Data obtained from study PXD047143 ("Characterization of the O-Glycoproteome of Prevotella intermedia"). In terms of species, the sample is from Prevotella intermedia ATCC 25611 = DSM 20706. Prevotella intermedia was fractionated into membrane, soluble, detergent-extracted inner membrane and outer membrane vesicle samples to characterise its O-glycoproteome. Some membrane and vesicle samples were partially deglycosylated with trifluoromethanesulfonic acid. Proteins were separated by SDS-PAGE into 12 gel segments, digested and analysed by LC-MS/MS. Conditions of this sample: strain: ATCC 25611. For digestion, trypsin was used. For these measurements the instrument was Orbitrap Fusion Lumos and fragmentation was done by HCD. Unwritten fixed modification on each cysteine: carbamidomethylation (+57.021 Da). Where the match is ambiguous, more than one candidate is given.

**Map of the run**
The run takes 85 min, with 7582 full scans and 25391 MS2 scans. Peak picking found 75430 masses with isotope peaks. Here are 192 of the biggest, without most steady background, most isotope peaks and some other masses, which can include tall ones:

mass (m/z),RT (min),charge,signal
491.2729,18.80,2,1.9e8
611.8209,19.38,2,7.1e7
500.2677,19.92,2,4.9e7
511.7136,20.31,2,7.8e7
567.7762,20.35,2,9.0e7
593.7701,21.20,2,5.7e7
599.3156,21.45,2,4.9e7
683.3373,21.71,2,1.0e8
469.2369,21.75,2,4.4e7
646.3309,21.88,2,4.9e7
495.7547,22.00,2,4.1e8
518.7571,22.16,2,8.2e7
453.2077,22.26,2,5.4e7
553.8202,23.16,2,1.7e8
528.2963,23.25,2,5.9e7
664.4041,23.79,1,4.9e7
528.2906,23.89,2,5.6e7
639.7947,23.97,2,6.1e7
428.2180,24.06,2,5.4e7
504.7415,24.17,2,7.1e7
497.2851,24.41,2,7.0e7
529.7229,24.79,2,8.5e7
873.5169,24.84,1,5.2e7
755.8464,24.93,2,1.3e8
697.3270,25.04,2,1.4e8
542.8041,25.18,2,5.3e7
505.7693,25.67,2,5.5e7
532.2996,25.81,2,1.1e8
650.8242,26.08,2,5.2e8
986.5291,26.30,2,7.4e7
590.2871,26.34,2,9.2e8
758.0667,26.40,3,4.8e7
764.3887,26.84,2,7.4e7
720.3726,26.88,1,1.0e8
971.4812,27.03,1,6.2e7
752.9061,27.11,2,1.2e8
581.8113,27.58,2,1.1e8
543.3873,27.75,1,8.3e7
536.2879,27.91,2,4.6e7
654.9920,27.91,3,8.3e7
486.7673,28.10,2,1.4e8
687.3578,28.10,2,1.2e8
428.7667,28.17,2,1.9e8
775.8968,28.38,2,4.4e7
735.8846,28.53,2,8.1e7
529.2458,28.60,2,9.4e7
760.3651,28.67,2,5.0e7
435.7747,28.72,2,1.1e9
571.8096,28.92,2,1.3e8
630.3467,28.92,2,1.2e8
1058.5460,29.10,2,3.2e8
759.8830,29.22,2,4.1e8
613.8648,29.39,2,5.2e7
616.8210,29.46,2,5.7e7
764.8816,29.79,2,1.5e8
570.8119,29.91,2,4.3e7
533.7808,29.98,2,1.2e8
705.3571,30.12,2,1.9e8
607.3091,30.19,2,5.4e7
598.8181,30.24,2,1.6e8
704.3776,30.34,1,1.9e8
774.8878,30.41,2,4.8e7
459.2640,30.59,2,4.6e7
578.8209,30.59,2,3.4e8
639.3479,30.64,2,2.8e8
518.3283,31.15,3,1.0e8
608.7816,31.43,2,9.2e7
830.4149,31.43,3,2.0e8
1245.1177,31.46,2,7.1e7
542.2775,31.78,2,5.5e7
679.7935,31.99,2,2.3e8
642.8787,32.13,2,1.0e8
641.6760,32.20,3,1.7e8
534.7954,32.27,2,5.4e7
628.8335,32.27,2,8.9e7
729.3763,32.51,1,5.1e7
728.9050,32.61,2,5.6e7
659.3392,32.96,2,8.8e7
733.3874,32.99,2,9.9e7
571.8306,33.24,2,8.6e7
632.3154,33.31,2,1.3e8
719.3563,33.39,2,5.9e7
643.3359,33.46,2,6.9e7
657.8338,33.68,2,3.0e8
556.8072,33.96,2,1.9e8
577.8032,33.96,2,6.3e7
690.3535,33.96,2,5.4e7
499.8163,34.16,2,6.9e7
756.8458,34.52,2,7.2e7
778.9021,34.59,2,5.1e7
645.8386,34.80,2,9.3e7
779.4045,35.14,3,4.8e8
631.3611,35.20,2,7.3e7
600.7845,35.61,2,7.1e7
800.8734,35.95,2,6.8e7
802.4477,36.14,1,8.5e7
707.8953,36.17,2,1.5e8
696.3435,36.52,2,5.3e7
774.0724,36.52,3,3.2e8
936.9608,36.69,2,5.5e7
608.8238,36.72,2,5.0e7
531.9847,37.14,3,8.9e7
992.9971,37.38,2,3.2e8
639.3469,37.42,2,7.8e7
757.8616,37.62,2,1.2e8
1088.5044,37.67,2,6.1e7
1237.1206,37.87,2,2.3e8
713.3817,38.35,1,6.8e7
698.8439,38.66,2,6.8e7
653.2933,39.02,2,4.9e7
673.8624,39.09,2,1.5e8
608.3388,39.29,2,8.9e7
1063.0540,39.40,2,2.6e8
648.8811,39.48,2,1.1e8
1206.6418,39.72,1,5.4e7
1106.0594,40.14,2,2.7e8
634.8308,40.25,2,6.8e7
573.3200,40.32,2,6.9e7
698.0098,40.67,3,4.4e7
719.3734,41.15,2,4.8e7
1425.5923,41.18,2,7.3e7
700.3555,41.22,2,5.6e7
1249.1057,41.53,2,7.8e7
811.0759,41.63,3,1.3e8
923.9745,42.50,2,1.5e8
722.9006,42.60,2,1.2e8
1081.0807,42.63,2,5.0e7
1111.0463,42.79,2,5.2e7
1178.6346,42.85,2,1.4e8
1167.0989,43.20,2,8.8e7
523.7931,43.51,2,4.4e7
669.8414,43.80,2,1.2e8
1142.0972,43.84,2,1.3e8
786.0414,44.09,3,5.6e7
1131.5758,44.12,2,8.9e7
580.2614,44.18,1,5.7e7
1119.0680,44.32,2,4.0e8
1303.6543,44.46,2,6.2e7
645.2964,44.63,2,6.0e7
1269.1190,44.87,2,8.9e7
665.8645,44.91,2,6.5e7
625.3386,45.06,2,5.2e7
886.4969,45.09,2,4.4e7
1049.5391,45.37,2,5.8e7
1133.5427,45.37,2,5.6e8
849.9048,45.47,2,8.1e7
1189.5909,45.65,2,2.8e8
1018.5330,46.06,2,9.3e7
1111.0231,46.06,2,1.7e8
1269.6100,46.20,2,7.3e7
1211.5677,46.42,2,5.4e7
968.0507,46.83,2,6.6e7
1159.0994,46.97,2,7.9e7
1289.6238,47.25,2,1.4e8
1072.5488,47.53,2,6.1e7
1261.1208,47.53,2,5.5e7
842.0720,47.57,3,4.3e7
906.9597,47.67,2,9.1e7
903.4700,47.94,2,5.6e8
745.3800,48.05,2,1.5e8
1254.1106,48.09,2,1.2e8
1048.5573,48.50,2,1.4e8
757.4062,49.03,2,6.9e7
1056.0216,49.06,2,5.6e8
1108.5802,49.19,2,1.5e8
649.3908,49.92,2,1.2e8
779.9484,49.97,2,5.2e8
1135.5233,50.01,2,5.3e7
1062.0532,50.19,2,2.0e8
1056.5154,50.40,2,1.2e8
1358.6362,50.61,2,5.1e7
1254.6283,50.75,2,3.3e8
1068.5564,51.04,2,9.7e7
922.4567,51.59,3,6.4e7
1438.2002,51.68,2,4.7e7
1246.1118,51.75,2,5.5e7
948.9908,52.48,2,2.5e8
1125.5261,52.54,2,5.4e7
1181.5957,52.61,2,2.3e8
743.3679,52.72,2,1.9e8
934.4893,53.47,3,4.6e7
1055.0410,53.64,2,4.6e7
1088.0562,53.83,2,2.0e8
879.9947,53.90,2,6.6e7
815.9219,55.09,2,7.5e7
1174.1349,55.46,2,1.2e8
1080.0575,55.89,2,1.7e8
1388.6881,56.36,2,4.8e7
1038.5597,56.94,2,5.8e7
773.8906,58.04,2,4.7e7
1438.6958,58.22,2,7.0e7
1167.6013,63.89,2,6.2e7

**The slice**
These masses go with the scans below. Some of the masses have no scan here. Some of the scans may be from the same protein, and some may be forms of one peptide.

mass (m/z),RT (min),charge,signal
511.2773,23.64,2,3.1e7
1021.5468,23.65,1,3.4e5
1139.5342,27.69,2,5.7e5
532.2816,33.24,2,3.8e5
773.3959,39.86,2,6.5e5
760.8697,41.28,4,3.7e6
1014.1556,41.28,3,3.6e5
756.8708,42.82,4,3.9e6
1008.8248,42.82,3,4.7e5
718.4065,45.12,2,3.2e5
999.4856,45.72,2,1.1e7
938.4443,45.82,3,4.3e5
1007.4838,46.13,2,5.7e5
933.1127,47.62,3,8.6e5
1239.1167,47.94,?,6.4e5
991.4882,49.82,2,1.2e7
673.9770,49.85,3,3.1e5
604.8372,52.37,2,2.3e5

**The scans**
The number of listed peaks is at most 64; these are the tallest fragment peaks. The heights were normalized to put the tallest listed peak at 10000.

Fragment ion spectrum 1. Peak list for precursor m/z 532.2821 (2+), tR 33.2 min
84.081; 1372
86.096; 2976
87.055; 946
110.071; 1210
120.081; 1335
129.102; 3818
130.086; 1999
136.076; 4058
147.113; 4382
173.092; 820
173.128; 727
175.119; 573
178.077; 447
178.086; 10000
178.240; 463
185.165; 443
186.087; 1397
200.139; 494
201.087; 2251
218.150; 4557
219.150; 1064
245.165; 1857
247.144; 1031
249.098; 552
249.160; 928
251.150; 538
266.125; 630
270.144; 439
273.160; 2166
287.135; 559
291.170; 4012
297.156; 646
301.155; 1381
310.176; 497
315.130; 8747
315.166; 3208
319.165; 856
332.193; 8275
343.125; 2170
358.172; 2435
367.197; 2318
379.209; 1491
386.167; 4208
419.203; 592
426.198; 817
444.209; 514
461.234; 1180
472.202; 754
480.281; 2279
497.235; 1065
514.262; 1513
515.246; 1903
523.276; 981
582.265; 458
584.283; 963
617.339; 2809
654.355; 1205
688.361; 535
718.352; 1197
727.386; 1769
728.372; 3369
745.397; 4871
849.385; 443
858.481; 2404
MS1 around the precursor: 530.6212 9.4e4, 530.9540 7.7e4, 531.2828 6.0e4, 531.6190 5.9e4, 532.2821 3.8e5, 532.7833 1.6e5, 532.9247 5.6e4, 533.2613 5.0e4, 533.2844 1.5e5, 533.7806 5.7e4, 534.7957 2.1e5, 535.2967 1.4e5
What it could be:
  [Acetyl]-YLQHIGYK - 0.85
  anything else - 0.15
From: Cysteine--tRNA ligase (cysS, A0AAD1BGZ8)
Assignments: 147.113 (y(1)) | 310.176 (y(2)) | 367.197 (y(3)) | 480.281 (y(4)) | 617.339 (y(5)) | 745.397 (y(6)) | 858.481 (y(7)) | 319.165 (b(2)) | 584.283 (b(4)) | 129.102 (y(1)-H2O) | 130.086 (y(1)-NH3) | 728.372 (y(6)-NH3) | 301.155 (b(2)-H2O) | 178.086 (a(1)) | 291.170 (a(2)) | 523.276 (precursor-H2O^2) | 251.150 (HI internal) | 266.125 (QH internal) | 379.209 (LQH internal) | 84.081 (imm(K-NH3)) | 86.096 (imm(L/I)) | 110.071 (imm(H)) | 136.076 (imm(Y))

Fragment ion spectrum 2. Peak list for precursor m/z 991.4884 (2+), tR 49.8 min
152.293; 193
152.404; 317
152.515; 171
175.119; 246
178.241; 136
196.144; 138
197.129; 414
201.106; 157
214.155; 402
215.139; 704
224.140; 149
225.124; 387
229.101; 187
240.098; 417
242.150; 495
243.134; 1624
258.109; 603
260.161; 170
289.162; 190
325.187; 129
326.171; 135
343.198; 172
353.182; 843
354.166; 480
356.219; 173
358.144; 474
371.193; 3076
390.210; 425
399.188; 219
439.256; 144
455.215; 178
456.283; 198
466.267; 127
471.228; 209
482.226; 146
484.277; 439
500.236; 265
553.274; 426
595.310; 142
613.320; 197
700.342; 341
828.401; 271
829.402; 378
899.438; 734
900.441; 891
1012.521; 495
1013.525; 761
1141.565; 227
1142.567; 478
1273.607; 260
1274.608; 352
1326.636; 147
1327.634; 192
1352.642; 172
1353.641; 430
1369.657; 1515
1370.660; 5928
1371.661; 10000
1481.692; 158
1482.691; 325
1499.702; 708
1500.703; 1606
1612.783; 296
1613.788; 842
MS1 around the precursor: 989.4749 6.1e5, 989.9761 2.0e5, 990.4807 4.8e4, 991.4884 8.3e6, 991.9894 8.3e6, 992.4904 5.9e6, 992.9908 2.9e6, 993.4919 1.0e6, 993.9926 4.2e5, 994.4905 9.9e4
What it could be:
  LEQLEPMEIAQFYTNR - 0.99
From: Cysteine--tRNA ligase (cysS, A0AAD1BGZ8)
Assignments: 175.119 (y(1)) | 289.162 (y(2)) | 390.210 (y(3)) | 553.274 (y(4)) | 700.342 (y(5)) | 828.401 (y(6)) | 899.438 (y(7)) | 1012.521 (y(8)) | 1141.565 (y(9)) | 1369.657 (y(11)) | 243.134 (b(2)) | 371.193 (b(3)) | 484.277 (b(4)) | 613.320 (b(5)) | 1352.642 (y(11)-NH3) | 225.124 (b(2)-H2O) | 353.182 (b(3)-H2O) | 354.166 (b(3)-NH3) | 466.267 (b(4)-H2O) | 595.310 (b(5)-H2O) | 215.139 (a(2)) | 343.198 (a(3)) | 456.283 (a(4)) | 358.144 (EPM internal) | 471.228 (LEPM internal) | 500.236 (EQLE internal)

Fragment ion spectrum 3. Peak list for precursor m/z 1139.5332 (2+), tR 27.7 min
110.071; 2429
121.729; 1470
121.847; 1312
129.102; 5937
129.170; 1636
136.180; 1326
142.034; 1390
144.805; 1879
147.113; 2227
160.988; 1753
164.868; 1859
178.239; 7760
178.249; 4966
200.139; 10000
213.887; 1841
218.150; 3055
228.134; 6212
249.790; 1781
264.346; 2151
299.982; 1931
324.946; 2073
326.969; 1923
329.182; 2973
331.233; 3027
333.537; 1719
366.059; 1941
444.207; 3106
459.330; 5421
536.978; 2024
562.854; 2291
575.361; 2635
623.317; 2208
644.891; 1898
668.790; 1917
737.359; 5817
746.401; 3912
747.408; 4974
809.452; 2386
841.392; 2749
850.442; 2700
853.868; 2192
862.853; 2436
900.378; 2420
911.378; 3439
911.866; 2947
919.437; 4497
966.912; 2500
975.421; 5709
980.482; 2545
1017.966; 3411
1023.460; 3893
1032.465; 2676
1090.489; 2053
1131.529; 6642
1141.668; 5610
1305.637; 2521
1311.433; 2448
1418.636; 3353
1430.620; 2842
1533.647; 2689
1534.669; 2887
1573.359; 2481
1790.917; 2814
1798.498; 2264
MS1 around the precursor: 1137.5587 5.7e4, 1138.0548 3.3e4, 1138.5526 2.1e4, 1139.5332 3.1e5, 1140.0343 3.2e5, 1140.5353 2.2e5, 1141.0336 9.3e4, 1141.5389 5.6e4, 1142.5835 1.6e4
What it could be:
  NITDVGHLEHDADDGDDKIAK - 0.99
From: Cysteine--tRNA ligase (cysS, A0AAD1BGZ8)
Assignments: 147.113 (y(1)) | 218.150 (y(2)) | 331.233 (y(3)) | 459.330 (y(4)) | 746.401 (y(7)) | 228.134 (b(2)) | 329.182 (b(3)) | 444.207 (b(4)) | 737.359 (b(7)) | 850.442 (b(8)) | 129.102 (y(1)-H2O) | 200.139 (a(2)) | 110.071 (imm(H))

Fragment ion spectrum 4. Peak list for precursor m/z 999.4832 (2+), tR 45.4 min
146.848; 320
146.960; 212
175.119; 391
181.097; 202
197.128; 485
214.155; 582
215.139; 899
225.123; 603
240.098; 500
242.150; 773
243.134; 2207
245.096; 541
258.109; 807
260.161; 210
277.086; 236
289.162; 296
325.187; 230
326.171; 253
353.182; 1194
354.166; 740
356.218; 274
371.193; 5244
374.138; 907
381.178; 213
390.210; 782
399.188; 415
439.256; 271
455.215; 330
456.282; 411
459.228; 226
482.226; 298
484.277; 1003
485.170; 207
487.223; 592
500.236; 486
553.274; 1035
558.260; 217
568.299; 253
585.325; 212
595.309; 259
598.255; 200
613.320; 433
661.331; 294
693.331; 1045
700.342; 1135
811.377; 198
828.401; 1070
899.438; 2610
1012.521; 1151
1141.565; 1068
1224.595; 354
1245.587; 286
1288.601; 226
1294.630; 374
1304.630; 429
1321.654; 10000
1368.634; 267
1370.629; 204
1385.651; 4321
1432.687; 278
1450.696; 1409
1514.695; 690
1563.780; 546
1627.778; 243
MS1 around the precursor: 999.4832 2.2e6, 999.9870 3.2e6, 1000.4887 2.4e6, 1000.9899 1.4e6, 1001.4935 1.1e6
Relative to scan 2, the neutral mass is about 15.99 Da heavier. The peaks in common include that scan's y(2), y(3), y(4), y(5), y(6), y(7), y(8) and y(9). Moved by the same mass: that scan's y(11) to 1385.651.
What it could be:
  LEQLEPM[Oxidation]EIAQFYTNR - 0.99
From: Cysteine--tRNA ligase (cysS, A0AAD1BGZ8)
Assignments: 175.119 (y(1)) | 289.162 (y(2)) | 390.210 (y(3)) | 553.274 (y(4)) | 700.342 (y(5)) | 828.401 (y(6)) | 899.438 (y(7)) | 1012.521 (y(8)) | 1141.565 (y(9)) | 1288.601 (y(10)) | 1385.651 (y(11)) | 693.331 (y(11)^2) | 1514.695 (y(12)) | 1627.778 (y(13)) | 243.134 (b(2)) | 371.193 (b(3)) | 484.277 (b(4)) | 613.320 (b(5)) | 811.377 (y(6)-NH3) | 1224.595 (y(10)-CH4SO) | 1321.654 (y(11)-CH4SO) | 1368.634 (y(11)-NH3) | 661.331 (y(11)-CH4SO^2) | 1450.696 (y(12)-CH4SO) | 1563.780 (y(13)-CH4SO) | 225.123 (b(2)-H2O) | 353.182 (b(3)-H2O) | 354.166 (b(3)-NH3) | 595.309 (b(5)-H2O) | 215.139 (a(2)) | 456.282 (a(4)) | 585.325 (a(5)) | 214.155 (QL-CO internal) | 240.098 (EQ-H2O internal) | 242.150 (QL internal) | 245.096 (PM[Oxidation] internal) | 258.109 (EQ internal) | 277.086 (M[Oxidation]E internal) | 374.138 (EPM[Oxidation] internal) | 487.223 (LEPM[Oxidation] internal) | 500.236 (EQLE internal) | 558.260 (PM[Oxidation]EIA internal)

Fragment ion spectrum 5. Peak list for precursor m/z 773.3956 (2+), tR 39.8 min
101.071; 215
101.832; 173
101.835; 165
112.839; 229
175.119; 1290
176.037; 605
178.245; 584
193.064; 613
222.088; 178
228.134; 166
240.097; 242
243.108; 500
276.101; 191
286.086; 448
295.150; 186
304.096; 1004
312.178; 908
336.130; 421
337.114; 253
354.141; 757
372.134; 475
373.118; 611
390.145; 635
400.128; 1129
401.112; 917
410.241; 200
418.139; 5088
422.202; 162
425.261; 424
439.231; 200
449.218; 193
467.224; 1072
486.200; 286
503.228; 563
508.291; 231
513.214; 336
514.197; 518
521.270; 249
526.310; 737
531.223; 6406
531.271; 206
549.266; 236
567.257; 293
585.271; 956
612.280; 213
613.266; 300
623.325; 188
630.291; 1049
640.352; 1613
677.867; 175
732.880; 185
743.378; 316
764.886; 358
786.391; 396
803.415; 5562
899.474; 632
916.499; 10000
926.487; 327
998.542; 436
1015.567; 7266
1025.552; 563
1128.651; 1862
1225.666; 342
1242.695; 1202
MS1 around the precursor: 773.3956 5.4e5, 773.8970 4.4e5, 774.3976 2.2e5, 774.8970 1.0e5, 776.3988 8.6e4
What it could be:
  [Formyl]-M[Oxidation]QNLVIYNTLHR - 0.80
  anything else - 0.20
From: Cysteine--tRNA ligase (cysS, A0AAD1BGZ8), if the peptide is right
Assignments: 175.119 (y(1)) | 312.178 (y(2)) | 425.261 (y(3)) | 526.310 (y(4)) | 640.352 (y(5)) | 803.415 (y(6)) | 916.499 (y(7)) | 1015.567 (y(8)) | 508.291 (y(8)^2) | 1128.651 (y(9)) | 1242.695 (y(10)) | 176.037 (b(1)) | 304.096 (b(2)) | 418.139 (b(3)) | 531.223 (b(4)) | 630.291 (b(5)) | 743.378 (b(6)) | 295.150 (y(2)-NH3) | 623.325 (y(5)-NH3) | 786.391 (y(6)-NH3) | 899.474 (y(7)-NH3) | 998.542 (y(8)-NH3) | 1225.666 (y(10)-NH3) | 240.097 (b(2)-CH4SO) | 286.086 (b(2)-H2O) | 354.141 (b(3)-CH4SO) | 400.128 (b(3)-H2O) | 401.112 (b(3)-NH3) | 467.224 (b(4)-CH4SO) | 513.214 (b(4)-H2O) | 514.197 (b(4)-NH3) | 612.280 (b(5)-H2O) | 613.266 (b(5)-NH3) | 276.101 (a(2)) | 390.145 (a(3)) | 503.228 (a(4)) | 764.886 (precursor-NH3^2) | 228.134 (NL internal) | 243.108 (QN internal) | 101.071 (imm(Q))

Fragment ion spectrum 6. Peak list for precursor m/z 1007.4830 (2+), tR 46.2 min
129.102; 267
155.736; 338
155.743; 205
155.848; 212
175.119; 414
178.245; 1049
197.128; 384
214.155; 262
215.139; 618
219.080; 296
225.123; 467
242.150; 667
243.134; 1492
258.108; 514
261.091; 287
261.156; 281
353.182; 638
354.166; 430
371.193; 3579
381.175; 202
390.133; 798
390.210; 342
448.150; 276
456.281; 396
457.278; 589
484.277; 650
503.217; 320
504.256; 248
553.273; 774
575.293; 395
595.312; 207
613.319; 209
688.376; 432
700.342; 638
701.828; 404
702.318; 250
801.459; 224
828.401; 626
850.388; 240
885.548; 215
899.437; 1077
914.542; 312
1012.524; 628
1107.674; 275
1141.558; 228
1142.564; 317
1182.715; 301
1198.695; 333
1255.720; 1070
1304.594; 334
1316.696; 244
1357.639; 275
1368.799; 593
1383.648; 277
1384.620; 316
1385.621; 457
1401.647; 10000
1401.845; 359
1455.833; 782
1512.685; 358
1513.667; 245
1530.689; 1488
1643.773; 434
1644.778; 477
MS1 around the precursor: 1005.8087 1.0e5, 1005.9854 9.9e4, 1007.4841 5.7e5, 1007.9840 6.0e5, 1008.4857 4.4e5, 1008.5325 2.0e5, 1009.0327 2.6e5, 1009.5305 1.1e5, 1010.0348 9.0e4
Relative to scan 2, this peptide measures about 31.99 Da heavier. Shared peaks include that scan's y(1), y(3), y(4), y(5), y(6), y(7), y(8) and y(9). Moved by the same mass: scan 2's y(11) to 1401.647.
What it could be:
  LEQLEPM[Dioxidation]EIAQFYTNR - 0.90
From: Cysteine--tRNA ligase (cysS, A0AAD1BGZ8)
Assignments: 175.119 (y(1)) | 390.210 (y(3)) | 553.273 (y(4)) | 700.342 (y(5)) | 828.401 (y(6)) | 899.437 (y(7)) | 1012.524 (y(8)) | 1141.558 (y(9)) | 1304.594 (y(10)) | 1401.647 (y(11)) | 1530.689 (y(12)) | 1643.773 (y(13)) | 243.134 (b(2)) | 371.193 (b(3)) | 484.277 (b(4)) | 613.319 (b(5)) | 1383.648 (y(11)-H2O) | 1384.620 (y(11)-NH3) | 1512.685 (y(12)-H2O) | 1513.667 (y(12)-NH3) | 225.123 (b(2)-H2O) | 353.182 (b(3)-H2O) | 354.166 (b(3)-NH3) | 595.312 (b(5)-H2O) | 215.139 (a(2)) | 456.281 (a(4)) | 214.155 (QL-CO internal) | 242.150 (QL internal) | 258.108 (EQ internal) | 261.091 (PM[Dioxidation] internal) | 390.133 (EPM[Dioxidation] internal) | 503.217 (LEPM[Dioxidation] internal) | 1142.564 (y(9) M+1) | 1385.621 (y(11)-NH3 M+1) | 1644.778 (y(13) M+1)

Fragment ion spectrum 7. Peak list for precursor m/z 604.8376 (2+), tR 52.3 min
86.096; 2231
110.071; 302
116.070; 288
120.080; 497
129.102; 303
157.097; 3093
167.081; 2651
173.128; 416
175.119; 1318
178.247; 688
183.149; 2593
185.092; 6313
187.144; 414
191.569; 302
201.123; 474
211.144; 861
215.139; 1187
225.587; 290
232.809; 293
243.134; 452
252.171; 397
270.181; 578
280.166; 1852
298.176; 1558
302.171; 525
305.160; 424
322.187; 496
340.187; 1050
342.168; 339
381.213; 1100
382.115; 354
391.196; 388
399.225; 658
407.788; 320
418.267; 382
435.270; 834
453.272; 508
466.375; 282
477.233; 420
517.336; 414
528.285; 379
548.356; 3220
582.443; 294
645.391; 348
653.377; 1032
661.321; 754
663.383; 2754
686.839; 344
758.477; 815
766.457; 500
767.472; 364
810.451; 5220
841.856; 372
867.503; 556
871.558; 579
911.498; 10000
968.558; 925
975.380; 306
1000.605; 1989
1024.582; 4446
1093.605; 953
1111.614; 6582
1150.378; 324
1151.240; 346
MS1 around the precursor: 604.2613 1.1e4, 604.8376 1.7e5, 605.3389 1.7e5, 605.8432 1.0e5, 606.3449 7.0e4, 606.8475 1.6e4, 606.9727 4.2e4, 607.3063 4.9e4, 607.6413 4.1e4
What it could be:
  PSITFDILFR - 0.99
From: Cysteine--tRNA ligase (cysS, A0AAD1BGZ8)
Assignments: 175.119 (y(1)) | 322.187 (y(2)) | 435.270 (y(3)) | 548.356 (y(4)) | 663.383 (y(5)) | 810.451 (y(6)) | 911.498 (y(7)) | 1024.582 (y(8)) | 1111.614 (y(9)) | 185.092 (b(2)) | 298.176 (b(3)) | 399.225 (b(4)) | 661.321 (b(6)) | 305.160 (y(2)-NH3) | 1093.605 (y(9)-H2O) | 167.081 (b(2)-H2O) | 280.166 (b(3)-H2O) | 381.213 (b(4)-H2O) | 528.285 (b(5)-H2O) | 157.097 (a(2)) | 270.181 (a(3)) | 173.128 (SI-CO internal) | 187.144 (IT-CO internal) | 201.123 (SI internal) | 215.139 (IT internal) | 302.171 (SIT internal) | 477.233 (ITFD internal) | 86.096 (imm(L/I)) | 120.080 (imm(F))

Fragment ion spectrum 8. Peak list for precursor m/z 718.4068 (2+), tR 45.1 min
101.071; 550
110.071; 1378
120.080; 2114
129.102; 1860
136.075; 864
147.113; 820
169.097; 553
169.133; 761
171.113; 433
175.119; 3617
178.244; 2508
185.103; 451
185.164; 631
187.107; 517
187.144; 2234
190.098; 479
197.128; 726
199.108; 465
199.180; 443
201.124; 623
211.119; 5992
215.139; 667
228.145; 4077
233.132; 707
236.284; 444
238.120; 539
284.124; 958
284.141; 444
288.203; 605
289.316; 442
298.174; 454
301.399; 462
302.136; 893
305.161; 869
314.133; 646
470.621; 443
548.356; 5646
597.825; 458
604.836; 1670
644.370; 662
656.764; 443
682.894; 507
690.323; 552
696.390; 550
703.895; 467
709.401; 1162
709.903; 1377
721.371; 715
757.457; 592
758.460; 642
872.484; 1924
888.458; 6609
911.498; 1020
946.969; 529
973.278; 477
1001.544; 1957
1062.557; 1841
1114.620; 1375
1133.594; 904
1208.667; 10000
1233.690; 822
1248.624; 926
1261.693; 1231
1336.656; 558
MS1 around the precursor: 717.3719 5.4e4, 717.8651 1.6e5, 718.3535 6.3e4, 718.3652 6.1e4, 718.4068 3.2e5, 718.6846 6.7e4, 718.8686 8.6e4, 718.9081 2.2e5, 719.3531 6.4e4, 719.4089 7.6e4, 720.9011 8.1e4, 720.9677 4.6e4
Relative to scan 7, the neutral mass is about 227.14 Da heavier. The peaks in common include that scan's y(1), y(4) and y(7). Shifted by that mass: that scan's b(6) to 888.458 (b(8) here).
What it could be:
  ARPSITFDILFR - 0.99
From: Cysteine--tRNA ligase (cysS, A0AAD1BGZ8)
Assignments: 175.119 (y(1)) | 548.356 (y(4)) | 911.498 (y(7)) | 1208.667 (y(10)) | 604.836 (y(10)^2) | 682.894 (y(11)^2) | 228.145 (b(2)) | 888.458 (b(8)) | 1001.544 (b(9)) | 1114.620 (b(10)) | 1261.693 (b(11)) | 305.161 (y(2)-NH3) | 211.119 (b(2)-NH3) | 709.401 (precursor-H2O^2) | 187.144 (IT-CO internal) | 197.128 (IT-H2O internal) | 201.124 (SI internal) | 215.139 (IT internal) | 298.174 (PSI internal) | 120.080 (imm(F)) | 709.903 (precursor-H2O^2 M+1)

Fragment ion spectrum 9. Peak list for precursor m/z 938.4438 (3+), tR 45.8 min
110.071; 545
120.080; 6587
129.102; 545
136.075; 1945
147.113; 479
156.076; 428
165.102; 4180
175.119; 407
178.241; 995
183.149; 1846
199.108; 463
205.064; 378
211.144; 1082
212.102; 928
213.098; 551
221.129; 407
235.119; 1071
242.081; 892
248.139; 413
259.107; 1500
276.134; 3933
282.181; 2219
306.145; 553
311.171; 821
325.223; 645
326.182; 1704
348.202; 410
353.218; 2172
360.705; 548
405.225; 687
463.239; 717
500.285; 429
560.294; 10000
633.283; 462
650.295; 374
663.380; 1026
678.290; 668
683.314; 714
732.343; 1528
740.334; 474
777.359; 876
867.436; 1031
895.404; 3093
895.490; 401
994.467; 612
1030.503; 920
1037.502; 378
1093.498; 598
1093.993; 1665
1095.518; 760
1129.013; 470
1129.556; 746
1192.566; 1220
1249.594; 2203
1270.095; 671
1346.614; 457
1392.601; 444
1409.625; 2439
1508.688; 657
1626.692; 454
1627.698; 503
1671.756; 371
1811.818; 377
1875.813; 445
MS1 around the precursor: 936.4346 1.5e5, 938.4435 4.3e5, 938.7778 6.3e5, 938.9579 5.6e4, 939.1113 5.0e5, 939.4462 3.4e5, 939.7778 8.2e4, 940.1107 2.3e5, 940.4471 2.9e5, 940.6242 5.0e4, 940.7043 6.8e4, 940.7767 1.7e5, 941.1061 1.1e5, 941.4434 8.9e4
What it could be:
  FQPIAAPNVGM[Oxidation]YVCGPTVYGDPHLGH - 0.99
From: Cysteine--tRNA ligase (cysS, A0AAD1BGZ8)
Assignments: 156.076 (y(1)) | 213.098 (y(2)) | 326.182 (y(3)) | 463.239 (y(4)) | 560.294 (y(5)) | 732.343 (y(7)) | 895.404 (y(8)) | 994.467 (y(9)) | 1095.518 (y(10)) | 1192.566 (y(11)) | 1249.594 (y(12)) | 1409.625 (y(13)) | 1508.688 (y(14)) | 1671.756 (y(15)) | 1875.813 (y(17)) | 1093.498 (y(20)^2) | 1129.013 (y(21)^2) | 276.134 (b(2)) | 1811.818 (y(17)-CH4SO) | 259.107 (b(2)-NH3) | 248.139 (a(2)) | 183.149 (PI-CO internal) | 199.108 (PT internal) | 205.064 (GM[Oxidation] internal) | 211.144 (PI internal) | 212.102 (PN internal) | 235.119 (PH internal) | 282.181 (PIA internal) | 311.171 (PNV internal) | 348.202 (PHL internal) | 353.218 (PIAA internal) | 405.225 (PHLG internal) | 633.283 (PTVYGD internal) | 678.290 (PNVGM[Oxidation]Y internal) | 110.071 (imm(H)) | 120.080 (imm(F)) | 136.075 (imm(Y))

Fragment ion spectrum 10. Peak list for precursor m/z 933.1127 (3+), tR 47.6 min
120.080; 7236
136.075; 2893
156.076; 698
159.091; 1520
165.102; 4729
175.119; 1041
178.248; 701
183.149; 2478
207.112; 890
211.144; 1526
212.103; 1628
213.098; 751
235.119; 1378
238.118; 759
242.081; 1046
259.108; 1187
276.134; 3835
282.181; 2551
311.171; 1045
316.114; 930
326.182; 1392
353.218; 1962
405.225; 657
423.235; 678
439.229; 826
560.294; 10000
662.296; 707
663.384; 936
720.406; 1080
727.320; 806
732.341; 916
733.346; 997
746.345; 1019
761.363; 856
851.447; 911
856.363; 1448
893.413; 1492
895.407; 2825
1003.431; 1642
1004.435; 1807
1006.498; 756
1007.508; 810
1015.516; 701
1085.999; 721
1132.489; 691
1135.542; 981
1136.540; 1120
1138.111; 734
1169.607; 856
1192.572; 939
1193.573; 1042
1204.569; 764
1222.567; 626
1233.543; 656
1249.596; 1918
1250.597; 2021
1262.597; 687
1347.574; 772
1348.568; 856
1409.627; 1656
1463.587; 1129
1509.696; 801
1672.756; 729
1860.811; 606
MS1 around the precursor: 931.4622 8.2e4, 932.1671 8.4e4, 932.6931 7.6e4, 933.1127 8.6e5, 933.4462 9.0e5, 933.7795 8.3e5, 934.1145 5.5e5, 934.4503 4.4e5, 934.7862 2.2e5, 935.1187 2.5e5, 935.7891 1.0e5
Against scan 9, this peptide measures about 15.99 Da lighter. Shared peaks include scan 9's y(2), y(3), y(5), y(7), y(8), y(11), y(12) and y(13).
What it could be:
  FQPIAAPNVGMYVCGPTVYGDPHLGH - 0.90
From: Cysteine--tRNA ligase (cysS, A0AAD1BGZ8)
Assignments: 156.076 (y(1)) | 213.098 (y(2)) | 326.182 (y(3)) | 560.294 (y(5)) | 732.341 (y(7)) | 895.407 (y(8)) | 1192.572 (y(11)) | 1249.596 (y(12)) | 1409.627 (y(13)) | 276.134 (b(2)) | 1204.569 (y(23)-NH3^2) | 259.108 (b(2)-NH3) | 282.181 (PIA internal) | 311.171 (PNV internal) | 353.218 (PIAA internal) | 405.225 (PHLG internal) | 662.296 (PNVGMY internal) | 120.080 (imm(F)) | 136.075 (imm(Y)) | 1193.573 (y(11) M+1) | 1250.597 (y(12) M+1)

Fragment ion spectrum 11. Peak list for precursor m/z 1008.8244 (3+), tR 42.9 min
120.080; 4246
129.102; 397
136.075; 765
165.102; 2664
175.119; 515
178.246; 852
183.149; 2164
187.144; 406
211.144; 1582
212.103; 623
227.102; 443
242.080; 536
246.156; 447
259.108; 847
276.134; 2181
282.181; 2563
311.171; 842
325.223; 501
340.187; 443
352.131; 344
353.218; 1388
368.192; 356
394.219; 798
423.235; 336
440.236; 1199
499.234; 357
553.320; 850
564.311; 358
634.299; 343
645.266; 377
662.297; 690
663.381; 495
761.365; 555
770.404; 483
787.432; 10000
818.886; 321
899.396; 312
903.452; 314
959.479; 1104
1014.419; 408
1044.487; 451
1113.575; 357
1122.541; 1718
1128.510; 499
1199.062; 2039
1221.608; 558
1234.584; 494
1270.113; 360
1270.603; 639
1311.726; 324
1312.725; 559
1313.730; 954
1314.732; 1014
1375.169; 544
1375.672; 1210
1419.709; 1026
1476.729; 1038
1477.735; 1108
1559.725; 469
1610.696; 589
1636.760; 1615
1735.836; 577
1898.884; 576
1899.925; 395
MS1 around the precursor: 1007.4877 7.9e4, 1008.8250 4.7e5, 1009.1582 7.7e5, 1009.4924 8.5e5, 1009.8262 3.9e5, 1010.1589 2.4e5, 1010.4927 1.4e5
Compared with scan 10, this peptide measures about 227.14 Da heavier. Recurring here: that scan's b(2). Moved by the same mass: scan 10's y(2) to 440.236 (y(4) here), y(3) to 553.320 (y(5) here), y(5) to 787.432 (y(7) here), y(7) to 959.479 (y(9) here), y(8) to 1122.541 (y(10) here).
What it could be:
  FQPIAAPNVGMYVCGPTVYGDPHLGHAR - 0.99
From: Cysteine--tRNA ligase (cysS, A0AAD1BGZ8)
Assignments: 175.119 (y(1)) | 246.156 (y(2)) | 440.236 (y(4)) | 553.320 (y(5)) | 787.432 (y(7)) | 394.219 (y(7)^2) | 959.479 (y(9)) | 1122.541 (y(10)) | 1221.608 (y(11)) | 1419.709 (y(13)) | 1476.729 (y(14)) | 1636.760 (y(15)) | 818.886 (y(15)^2) | 1735.836 (y(16)) | 1898.884 (y(17)) | 1199.062 (y(22)^2) | 1234.584 (y(23)^2) | 1375.169 (y(26)^2) | 276.134 (b(2)) | 770.404 (y(7)-NH3) | 259.108 (b(2)-NH3) | 183.149 (PI-CO internal) | 211.144 (PI internal) | 212.103 (PN internal) | 282.181 (PIA internal) | 311.171 (PNV internal) | 352.131 (GMY internal) | 353.218 (PIAA internal) | 368.192 (PNVG internal) | 499.234 (PNVGM internal) | 564.311 (PIAAPN internal) | 662.297 (PNVGMY internal) | 120.080 (imm(F)) | 136.075 (imm(Y)) | 1375.672 (y(26)^2 M+1) | 1477.735 (y(14) M+1)

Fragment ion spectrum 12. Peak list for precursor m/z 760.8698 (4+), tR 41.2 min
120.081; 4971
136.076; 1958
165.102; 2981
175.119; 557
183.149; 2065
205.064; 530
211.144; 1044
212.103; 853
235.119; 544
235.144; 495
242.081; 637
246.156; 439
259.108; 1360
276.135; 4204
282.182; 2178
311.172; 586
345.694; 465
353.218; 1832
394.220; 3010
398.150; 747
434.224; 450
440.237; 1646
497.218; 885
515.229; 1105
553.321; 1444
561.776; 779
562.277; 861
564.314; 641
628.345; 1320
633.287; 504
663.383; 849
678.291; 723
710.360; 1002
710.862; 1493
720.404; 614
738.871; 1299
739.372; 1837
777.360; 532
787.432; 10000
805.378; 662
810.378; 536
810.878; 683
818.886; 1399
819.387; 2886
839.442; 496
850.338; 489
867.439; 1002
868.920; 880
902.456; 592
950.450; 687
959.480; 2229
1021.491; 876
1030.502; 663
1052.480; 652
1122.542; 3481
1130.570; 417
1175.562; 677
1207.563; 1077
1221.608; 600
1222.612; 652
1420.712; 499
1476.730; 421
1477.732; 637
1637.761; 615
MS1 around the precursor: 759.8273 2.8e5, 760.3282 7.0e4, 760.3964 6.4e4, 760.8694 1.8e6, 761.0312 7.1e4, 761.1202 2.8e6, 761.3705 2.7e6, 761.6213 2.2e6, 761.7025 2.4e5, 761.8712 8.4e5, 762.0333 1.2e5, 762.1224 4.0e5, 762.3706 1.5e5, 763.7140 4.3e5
Against scan 11, this peptide measures about 16.00 Da heavier. The peaks in common include scan 11's y(5), y(7), y(7)^2, y(9), y(10), y(11), y(14) and y(15)^2.
What it could be:
  FQPIAAPNVGM[Oxidation]YVCGPTVYGDPHLGHAR - 0.98
From: Cysteine--tRNA ligase (cysS, A0AAD1BGZ8)
Assignments: 175.119 (y(1)) | 246.156 (y(2)) | 440.237 (y(4)) | 553.321 (y(5)) | 345.694 (y(6)^2) | 787.432 (y(7)) | 394.220 (y(7)^2) | 902.456 (y(8)) | 959.480 (y(9)) | 1122.542 (y(10)) | 561.776 (y(10)^2) | 1221.608 (y(11)) | 710.360 (y(13)^2) | 1476.730 (y(14)) | 738.871 (y(14)^2) | 818.886 (y(15)^2) | 276.135 (b(2)) | 628.345 (b(6)) | 839.442 (b(8)) | 810.378 (y(15)-NH3^2) | 259.108 (b(2)-NH3) | 183.149 (PI-CO internal) | 205.064 (GM[Oxidation] internal) | 211.144 (PI internal) | 212.103 (PN internal) | 235.119 (PH internal) | 282.182 (PIA internal) | 311.172 (PNV internal) | 353.218 (PIAA internal) | 515.229 (PNVGM[Oxidation] internal) | 564.314 (PIAAPN internal) | 633.287 (PTVYGD internal) | 678.291 (PNVGM[Oxidation]Y internal) | 120.081 (imm(F)) | 136.076 (imm(Y)) | 562.277 (y(10)^2 M+1) | 710.862 (y(13)^2 M+1) | 739.372 (y(14)^2 M+1) | 810.878 (y(15)-NH3^2 M+1) | 1222.612 (y(11) M+1) | 1477.732 (y(14) M+1)

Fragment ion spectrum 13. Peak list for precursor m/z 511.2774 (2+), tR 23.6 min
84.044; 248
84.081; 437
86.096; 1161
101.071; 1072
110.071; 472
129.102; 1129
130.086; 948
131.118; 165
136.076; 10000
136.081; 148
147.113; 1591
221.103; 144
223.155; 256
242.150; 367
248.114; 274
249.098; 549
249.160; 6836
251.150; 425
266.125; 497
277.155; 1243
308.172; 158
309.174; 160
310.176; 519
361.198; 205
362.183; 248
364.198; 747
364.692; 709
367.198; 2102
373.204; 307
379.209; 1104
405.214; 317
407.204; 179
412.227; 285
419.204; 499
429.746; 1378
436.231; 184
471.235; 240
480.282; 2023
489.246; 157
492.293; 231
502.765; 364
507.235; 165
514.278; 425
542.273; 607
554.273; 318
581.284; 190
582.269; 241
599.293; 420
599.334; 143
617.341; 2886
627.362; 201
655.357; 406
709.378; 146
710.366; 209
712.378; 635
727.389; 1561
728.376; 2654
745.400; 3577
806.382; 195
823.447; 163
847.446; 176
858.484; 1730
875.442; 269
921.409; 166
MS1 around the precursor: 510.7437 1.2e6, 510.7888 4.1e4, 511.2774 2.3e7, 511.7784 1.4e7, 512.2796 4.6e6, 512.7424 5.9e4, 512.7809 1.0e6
Compared with scan 1, the neutral mass is about 42.01 Da lighter. Shared peaks include scan 1's y(1), y(2), y(3), y(4), y(5), y(6) and y(7). Moved by the same mass: that scan's b(2) to 277.155, b(4) to 542.273.
What it could be:
  YLQHIGYK - 0.99
From: Cysteine--tRNA ligase (cysS, A0AAD1BGZ8)
Assignments: 147.113 (y(1)) | 310.176 (y(2)) | 367.198 (y(3)) | 480.282 (y(4)) | 617.341 (y(5)) | 309.174 (y(5)^2) | 745.400 (y(6)) | 373.204 (y(6)^2) | 858.484 (y(7)) | 429.746 (y(7)^2) | 277.155 (b(2)) | 405.214 (b(3)) | 542.273 (b(4)) | 655.357 (b(5)) | 712.378 (b(6)) | 875.442 (b(7)) | 129.102 (y(1)-H2O) | 130.086 (y(1)-NH3) | 728.376 (y(6)-NH3) | 364.692 (y(6)-NH3^2) | 249.160 (a(2)) | 514.278 (a(4)) | 627.362 (a(5)) | 847.446 (a(7)) | 502.765 (precursor-NH3^2) | 223.155 (HI-CO internal) | 242.150 (LQ internal) | 251.150 (HI internal) | 266.125 (QH internal) | 308.172 (HIG internal) | 379.209 (LQH internal) | 436.231 (QHIG internal) | 471.235 (HIGY internal) | 492.293 (LQHI internal) | 84.044 (imm(Q-NH3)) | 84.081 (imm(K-NH3)) | 86.096 (imm(L/I)) | 101.071 (imm(Q)) | 110.071 (imm(H)) | 136.076 (imm(Y))

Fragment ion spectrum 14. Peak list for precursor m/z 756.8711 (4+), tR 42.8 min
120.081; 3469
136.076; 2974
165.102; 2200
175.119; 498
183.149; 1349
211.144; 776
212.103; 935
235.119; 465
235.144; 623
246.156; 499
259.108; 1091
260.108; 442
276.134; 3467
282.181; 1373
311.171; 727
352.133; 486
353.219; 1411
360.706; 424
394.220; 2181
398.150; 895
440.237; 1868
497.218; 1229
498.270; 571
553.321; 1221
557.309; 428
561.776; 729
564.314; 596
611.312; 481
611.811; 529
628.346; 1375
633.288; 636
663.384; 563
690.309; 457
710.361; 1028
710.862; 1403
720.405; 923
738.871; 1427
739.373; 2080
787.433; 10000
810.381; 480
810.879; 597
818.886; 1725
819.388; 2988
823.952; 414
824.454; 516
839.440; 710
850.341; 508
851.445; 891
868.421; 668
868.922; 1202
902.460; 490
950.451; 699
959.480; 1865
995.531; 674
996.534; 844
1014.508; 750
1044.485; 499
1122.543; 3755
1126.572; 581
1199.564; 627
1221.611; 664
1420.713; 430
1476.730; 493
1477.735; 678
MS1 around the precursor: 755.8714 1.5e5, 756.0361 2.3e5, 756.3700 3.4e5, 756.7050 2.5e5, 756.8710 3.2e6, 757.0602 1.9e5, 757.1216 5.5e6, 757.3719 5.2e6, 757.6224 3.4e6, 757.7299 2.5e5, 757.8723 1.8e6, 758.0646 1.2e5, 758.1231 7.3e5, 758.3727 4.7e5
Same neutral mass as scan 11, in a different charge state and at about the same time. Recurring here: scan 11's y(5), y(7), y(7)^2, y(9), y(10), y(11), y(14) and y(15)^2.
What it could be:
  FQPIAAPNVGMYVCGPTVYGDPHLGHAR - 0.99
From: Cysteine--tRNA ligase (cysS, A0AAD1BGZ8)
Assignments: 175.119 (y(1)) | 246.156 (y(2)) | 440.237 (y(4)) | 553.321 (y(5)) | 787.433 (y(7)) | 394.220 (y(7)^2) | 902.460 (y(8)) | 959.480 (y(9)) | 1122.543 (y(10)) | 561.776 (y(10)^2) | 1221.611 (y(11)) | 611.312 (y(11)^2) | 710.361 (y(13)^2) | 1476.730 (y(14)) | 738.871 (y(14)^2) | 818.886 (y(15)^2) | 868.421 (y(16)^2) | 276.134 (b(2)) | 557.309 (b(5)) | 628.346 (b(6)) | 839.440 (b(8)) | 995.531 (b(10)) | 1126.572 (b(11)) | 810.381 (y(15)-NH3^2) | 259.108 (b(2)-NH3) | 183.149 (PI-CO internal) | 211.144 (PI internal) | 212.103 (PN internal) | 235.119 (PH internal) | 260.108 (VC internal) | 282.181 (PIA internal) | 311.171 (PNV internal) | 352.133 (GMY internal) | 353.219 (PIAA internal) | 564.314 (PIAAPN internal) | 633.288 (PTVYGD internal) | 120.081 (imm(F)) | 136.076 (imm(Y)) | 611.811 (y(11)^2 M+1) | 710.862 (y(13)^2 M+1) | 739.373 (y(14)^2 M+1) | 810.879 (y(15)-NH3^2 M+1) | 819.388 (y(15)^2 M+1) | 868.922 (y(16)^2 M+1) | 996.534 (b(10) M+1) | 1477.735 (y(14) M+1)

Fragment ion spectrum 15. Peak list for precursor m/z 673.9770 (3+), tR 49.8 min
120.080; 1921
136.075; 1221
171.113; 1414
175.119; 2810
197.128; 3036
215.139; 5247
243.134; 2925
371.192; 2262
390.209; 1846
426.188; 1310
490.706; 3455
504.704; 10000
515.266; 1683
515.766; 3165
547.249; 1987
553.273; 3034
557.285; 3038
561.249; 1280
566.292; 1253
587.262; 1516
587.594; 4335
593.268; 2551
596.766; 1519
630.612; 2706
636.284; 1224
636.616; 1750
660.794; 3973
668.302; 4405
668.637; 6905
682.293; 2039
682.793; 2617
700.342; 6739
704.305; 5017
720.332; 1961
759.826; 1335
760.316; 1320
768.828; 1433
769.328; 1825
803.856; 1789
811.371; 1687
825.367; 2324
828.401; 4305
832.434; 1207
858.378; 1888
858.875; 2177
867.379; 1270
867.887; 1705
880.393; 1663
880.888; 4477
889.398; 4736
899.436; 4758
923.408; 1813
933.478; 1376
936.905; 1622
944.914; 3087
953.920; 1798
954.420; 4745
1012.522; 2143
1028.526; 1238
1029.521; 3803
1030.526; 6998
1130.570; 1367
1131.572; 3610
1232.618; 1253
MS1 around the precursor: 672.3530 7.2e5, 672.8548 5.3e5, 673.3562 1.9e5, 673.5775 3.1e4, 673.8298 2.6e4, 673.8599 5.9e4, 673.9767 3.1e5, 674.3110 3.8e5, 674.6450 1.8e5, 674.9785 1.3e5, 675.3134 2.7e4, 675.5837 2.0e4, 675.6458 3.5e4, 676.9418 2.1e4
Against scan 2, the neutral mass is about 37.95 Da heavier. The peaks in common include scan 2's b(3), y(1), y(3), y(4), y(5), y(6), y(7) and y(8).
What it could be:
  LEQLEPMEIAQFYTNR + a calcium ion in place of two protons (+37.947 Da) (site open) - 0.90
From: Cysteine--tRNA ligase (cysS, A0AAD1BGZ8)
Assignments: 175.119 (y(1)) | 390.209 (y(3)) | 553.273 (y(4)) | 700.342 (y(5)) | 828.401 (y(6)) | 899.436 (y(7)) | 1012.522 (y(8)) | 704.305 (y(11)^2) | 768.828 (y(12)^2) | 825.367 (y(13)^2) | 889.398 (y(14)^2) | 593.268 (y(14)^3) | 953.920 (y(15)^2) | 636.284 (y(15)^3) | 243.134 (b(2)) | 371.192 (b(3)) | 811.371 (y(6)-NH3) | 759.826 (y(12)-H2O^2) | 760.316 (y(12)-NH3^2) | 880.393 (y(14)-H2O^2) | 880.888 (y(14)-NH3^2) | 944.914 (y(15)-H2O^2) | 215.139 (a(2)) | 668.302 (precursor-NH3^3) | 120.080 (imm(F)) | 136.075 (imm(Y)) | 636.616 (y(15)^3 M+1) | 668.637 (precursor-NH3^3 M+1) | 769.328 (y(12)^2 M+1)

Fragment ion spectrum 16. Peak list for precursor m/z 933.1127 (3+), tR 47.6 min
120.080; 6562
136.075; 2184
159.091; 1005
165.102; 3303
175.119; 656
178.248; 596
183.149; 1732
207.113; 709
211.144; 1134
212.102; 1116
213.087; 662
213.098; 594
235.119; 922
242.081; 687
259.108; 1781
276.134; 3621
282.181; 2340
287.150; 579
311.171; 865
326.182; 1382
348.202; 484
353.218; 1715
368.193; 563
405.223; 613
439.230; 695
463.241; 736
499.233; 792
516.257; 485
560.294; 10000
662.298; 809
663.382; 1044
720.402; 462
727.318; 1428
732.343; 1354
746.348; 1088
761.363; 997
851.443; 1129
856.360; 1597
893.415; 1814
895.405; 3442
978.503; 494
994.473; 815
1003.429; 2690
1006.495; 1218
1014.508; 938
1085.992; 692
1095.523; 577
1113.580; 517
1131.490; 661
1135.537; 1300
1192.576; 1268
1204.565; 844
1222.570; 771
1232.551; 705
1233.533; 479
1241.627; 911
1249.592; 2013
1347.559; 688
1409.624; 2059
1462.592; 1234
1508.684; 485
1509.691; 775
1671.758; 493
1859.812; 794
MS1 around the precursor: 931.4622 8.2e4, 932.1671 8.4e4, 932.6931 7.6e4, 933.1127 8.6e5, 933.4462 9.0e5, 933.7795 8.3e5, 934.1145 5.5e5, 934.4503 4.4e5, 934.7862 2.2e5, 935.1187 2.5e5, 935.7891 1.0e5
Same precursor as scan 10 and at about the same time. Shared peaks include scan 10's y(2), y(3), y(5), y(7), y(8), y(11), y(12) and y(13).
What it could be:
  FQPIAAPNVGMYVCGPTVYGDPHLGH - 0.99
From: Cysteine--tRNA ligase (cysS, A0AAD1BGZ8)
Assignments: 213.098 (y(2)) | 326.182 (y(3)) | 463.241 (y(4)) | 560.294 (y(5)) | 732.343 (y(7)) | 895.405 (y(8)) | 994.473 (y(9)) | 1095.523 (y(10)) | 1192.576 (y(11)) | 1249.592 (y(12)) | 1409.624 (y(13)) | 1508.684 (y(14)) | 1671.758 (y(15)) | 1859.812 (y(17)) | 276.134 (b(2)) | 1204.565 (y(23)-NH3^2) | 259.108 (b(2)-NH3) | 978.503 (b(10)-NH3) | 183.149 (PI-CO internal) | 211.144 (PI internal) | 212.102 (PN internal) | 213.087 (DP internal) | 235.119 (PH internal) | 282.181 (PIA internal) | 311.171 (PNV internal) | 348.202 (PHL internal) | 353.218 (PIAA internal) | 368.193 (PNVG internal) | 405.223 (PHLG internal) | 499.233 (PNVGM internal) | 662.298 (PNVGMY internal) | 120.080 (imm(F)) | 136.075 (imm(Y)) | 1509.691 (y(14) M+1)

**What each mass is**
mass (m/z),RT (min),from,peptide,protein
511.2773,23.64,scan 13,YLQHIGYK,cysS
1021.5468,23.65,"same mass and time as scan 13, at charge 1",YLQHIGYK,cysS
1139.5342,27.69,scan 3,NITDVGHLEHDADDGDDKIAK,cysS
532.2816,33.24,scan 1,[Acetyl]-YLQHIGYK,cysS
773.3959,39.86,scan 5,[Formyl]-M[Oxidation]QNLVIYNTLHR (uncertain),"cysS, if the peptide is right"
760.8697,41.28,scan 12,FQPIAAPNVGM[Oxidation]YVCGPTVYGDPHLGHAR,cysS
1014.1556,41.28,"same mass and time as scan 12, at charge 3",FQPIAAPNVGM[Oxidation]YVCGPTVYGDPHLGHAR,cysS
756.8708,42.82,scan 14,FQPIAAPNVGMYVCGPTVYGDPHLGHAR,cysS
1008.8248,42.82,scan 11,FQPIAAPNVGMYVCGPTVYGDPHLGHAR,cysS
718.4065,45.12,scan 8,ARPSITFDILFR,cysS
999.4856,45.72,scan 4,LEQLEPM[Oxidation]EIAQFYTNR,cysS
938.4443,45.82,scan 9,FQPIAAPNVGM[Oxidation]YVCGPTVYGDPHLGH,cysS
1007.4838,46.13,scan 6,LEQLEPM[Dioxidation]EIAQFYTNR,cysS
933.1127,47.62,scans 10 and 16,FQPIAAPNVGMYVCGPTVYGDPHLGH,cysS
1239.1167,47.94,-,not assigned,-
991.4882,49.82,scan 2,LEQLEPMEIAQFYTNR,cysS
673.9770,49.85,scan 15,LEQLEPMEIAQFYTNR + a calcium ion in place of two protons (+37.947 Da) (site open),cysS
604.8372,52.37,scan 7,PSITFDILFR,cysS

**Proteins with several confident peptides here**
- Scans 1, 2, 3, 4, 6, 7, 8, 9, 10, 11, 12, 13, 14, 15 and 16: 7 peptides of Cysteine--tRNA ligase (cysS, A0AAD1BGZ8). These scans cover residues 17-62, 68-88 and 92-107 of its 495 residues. Scan 5 may belong here too.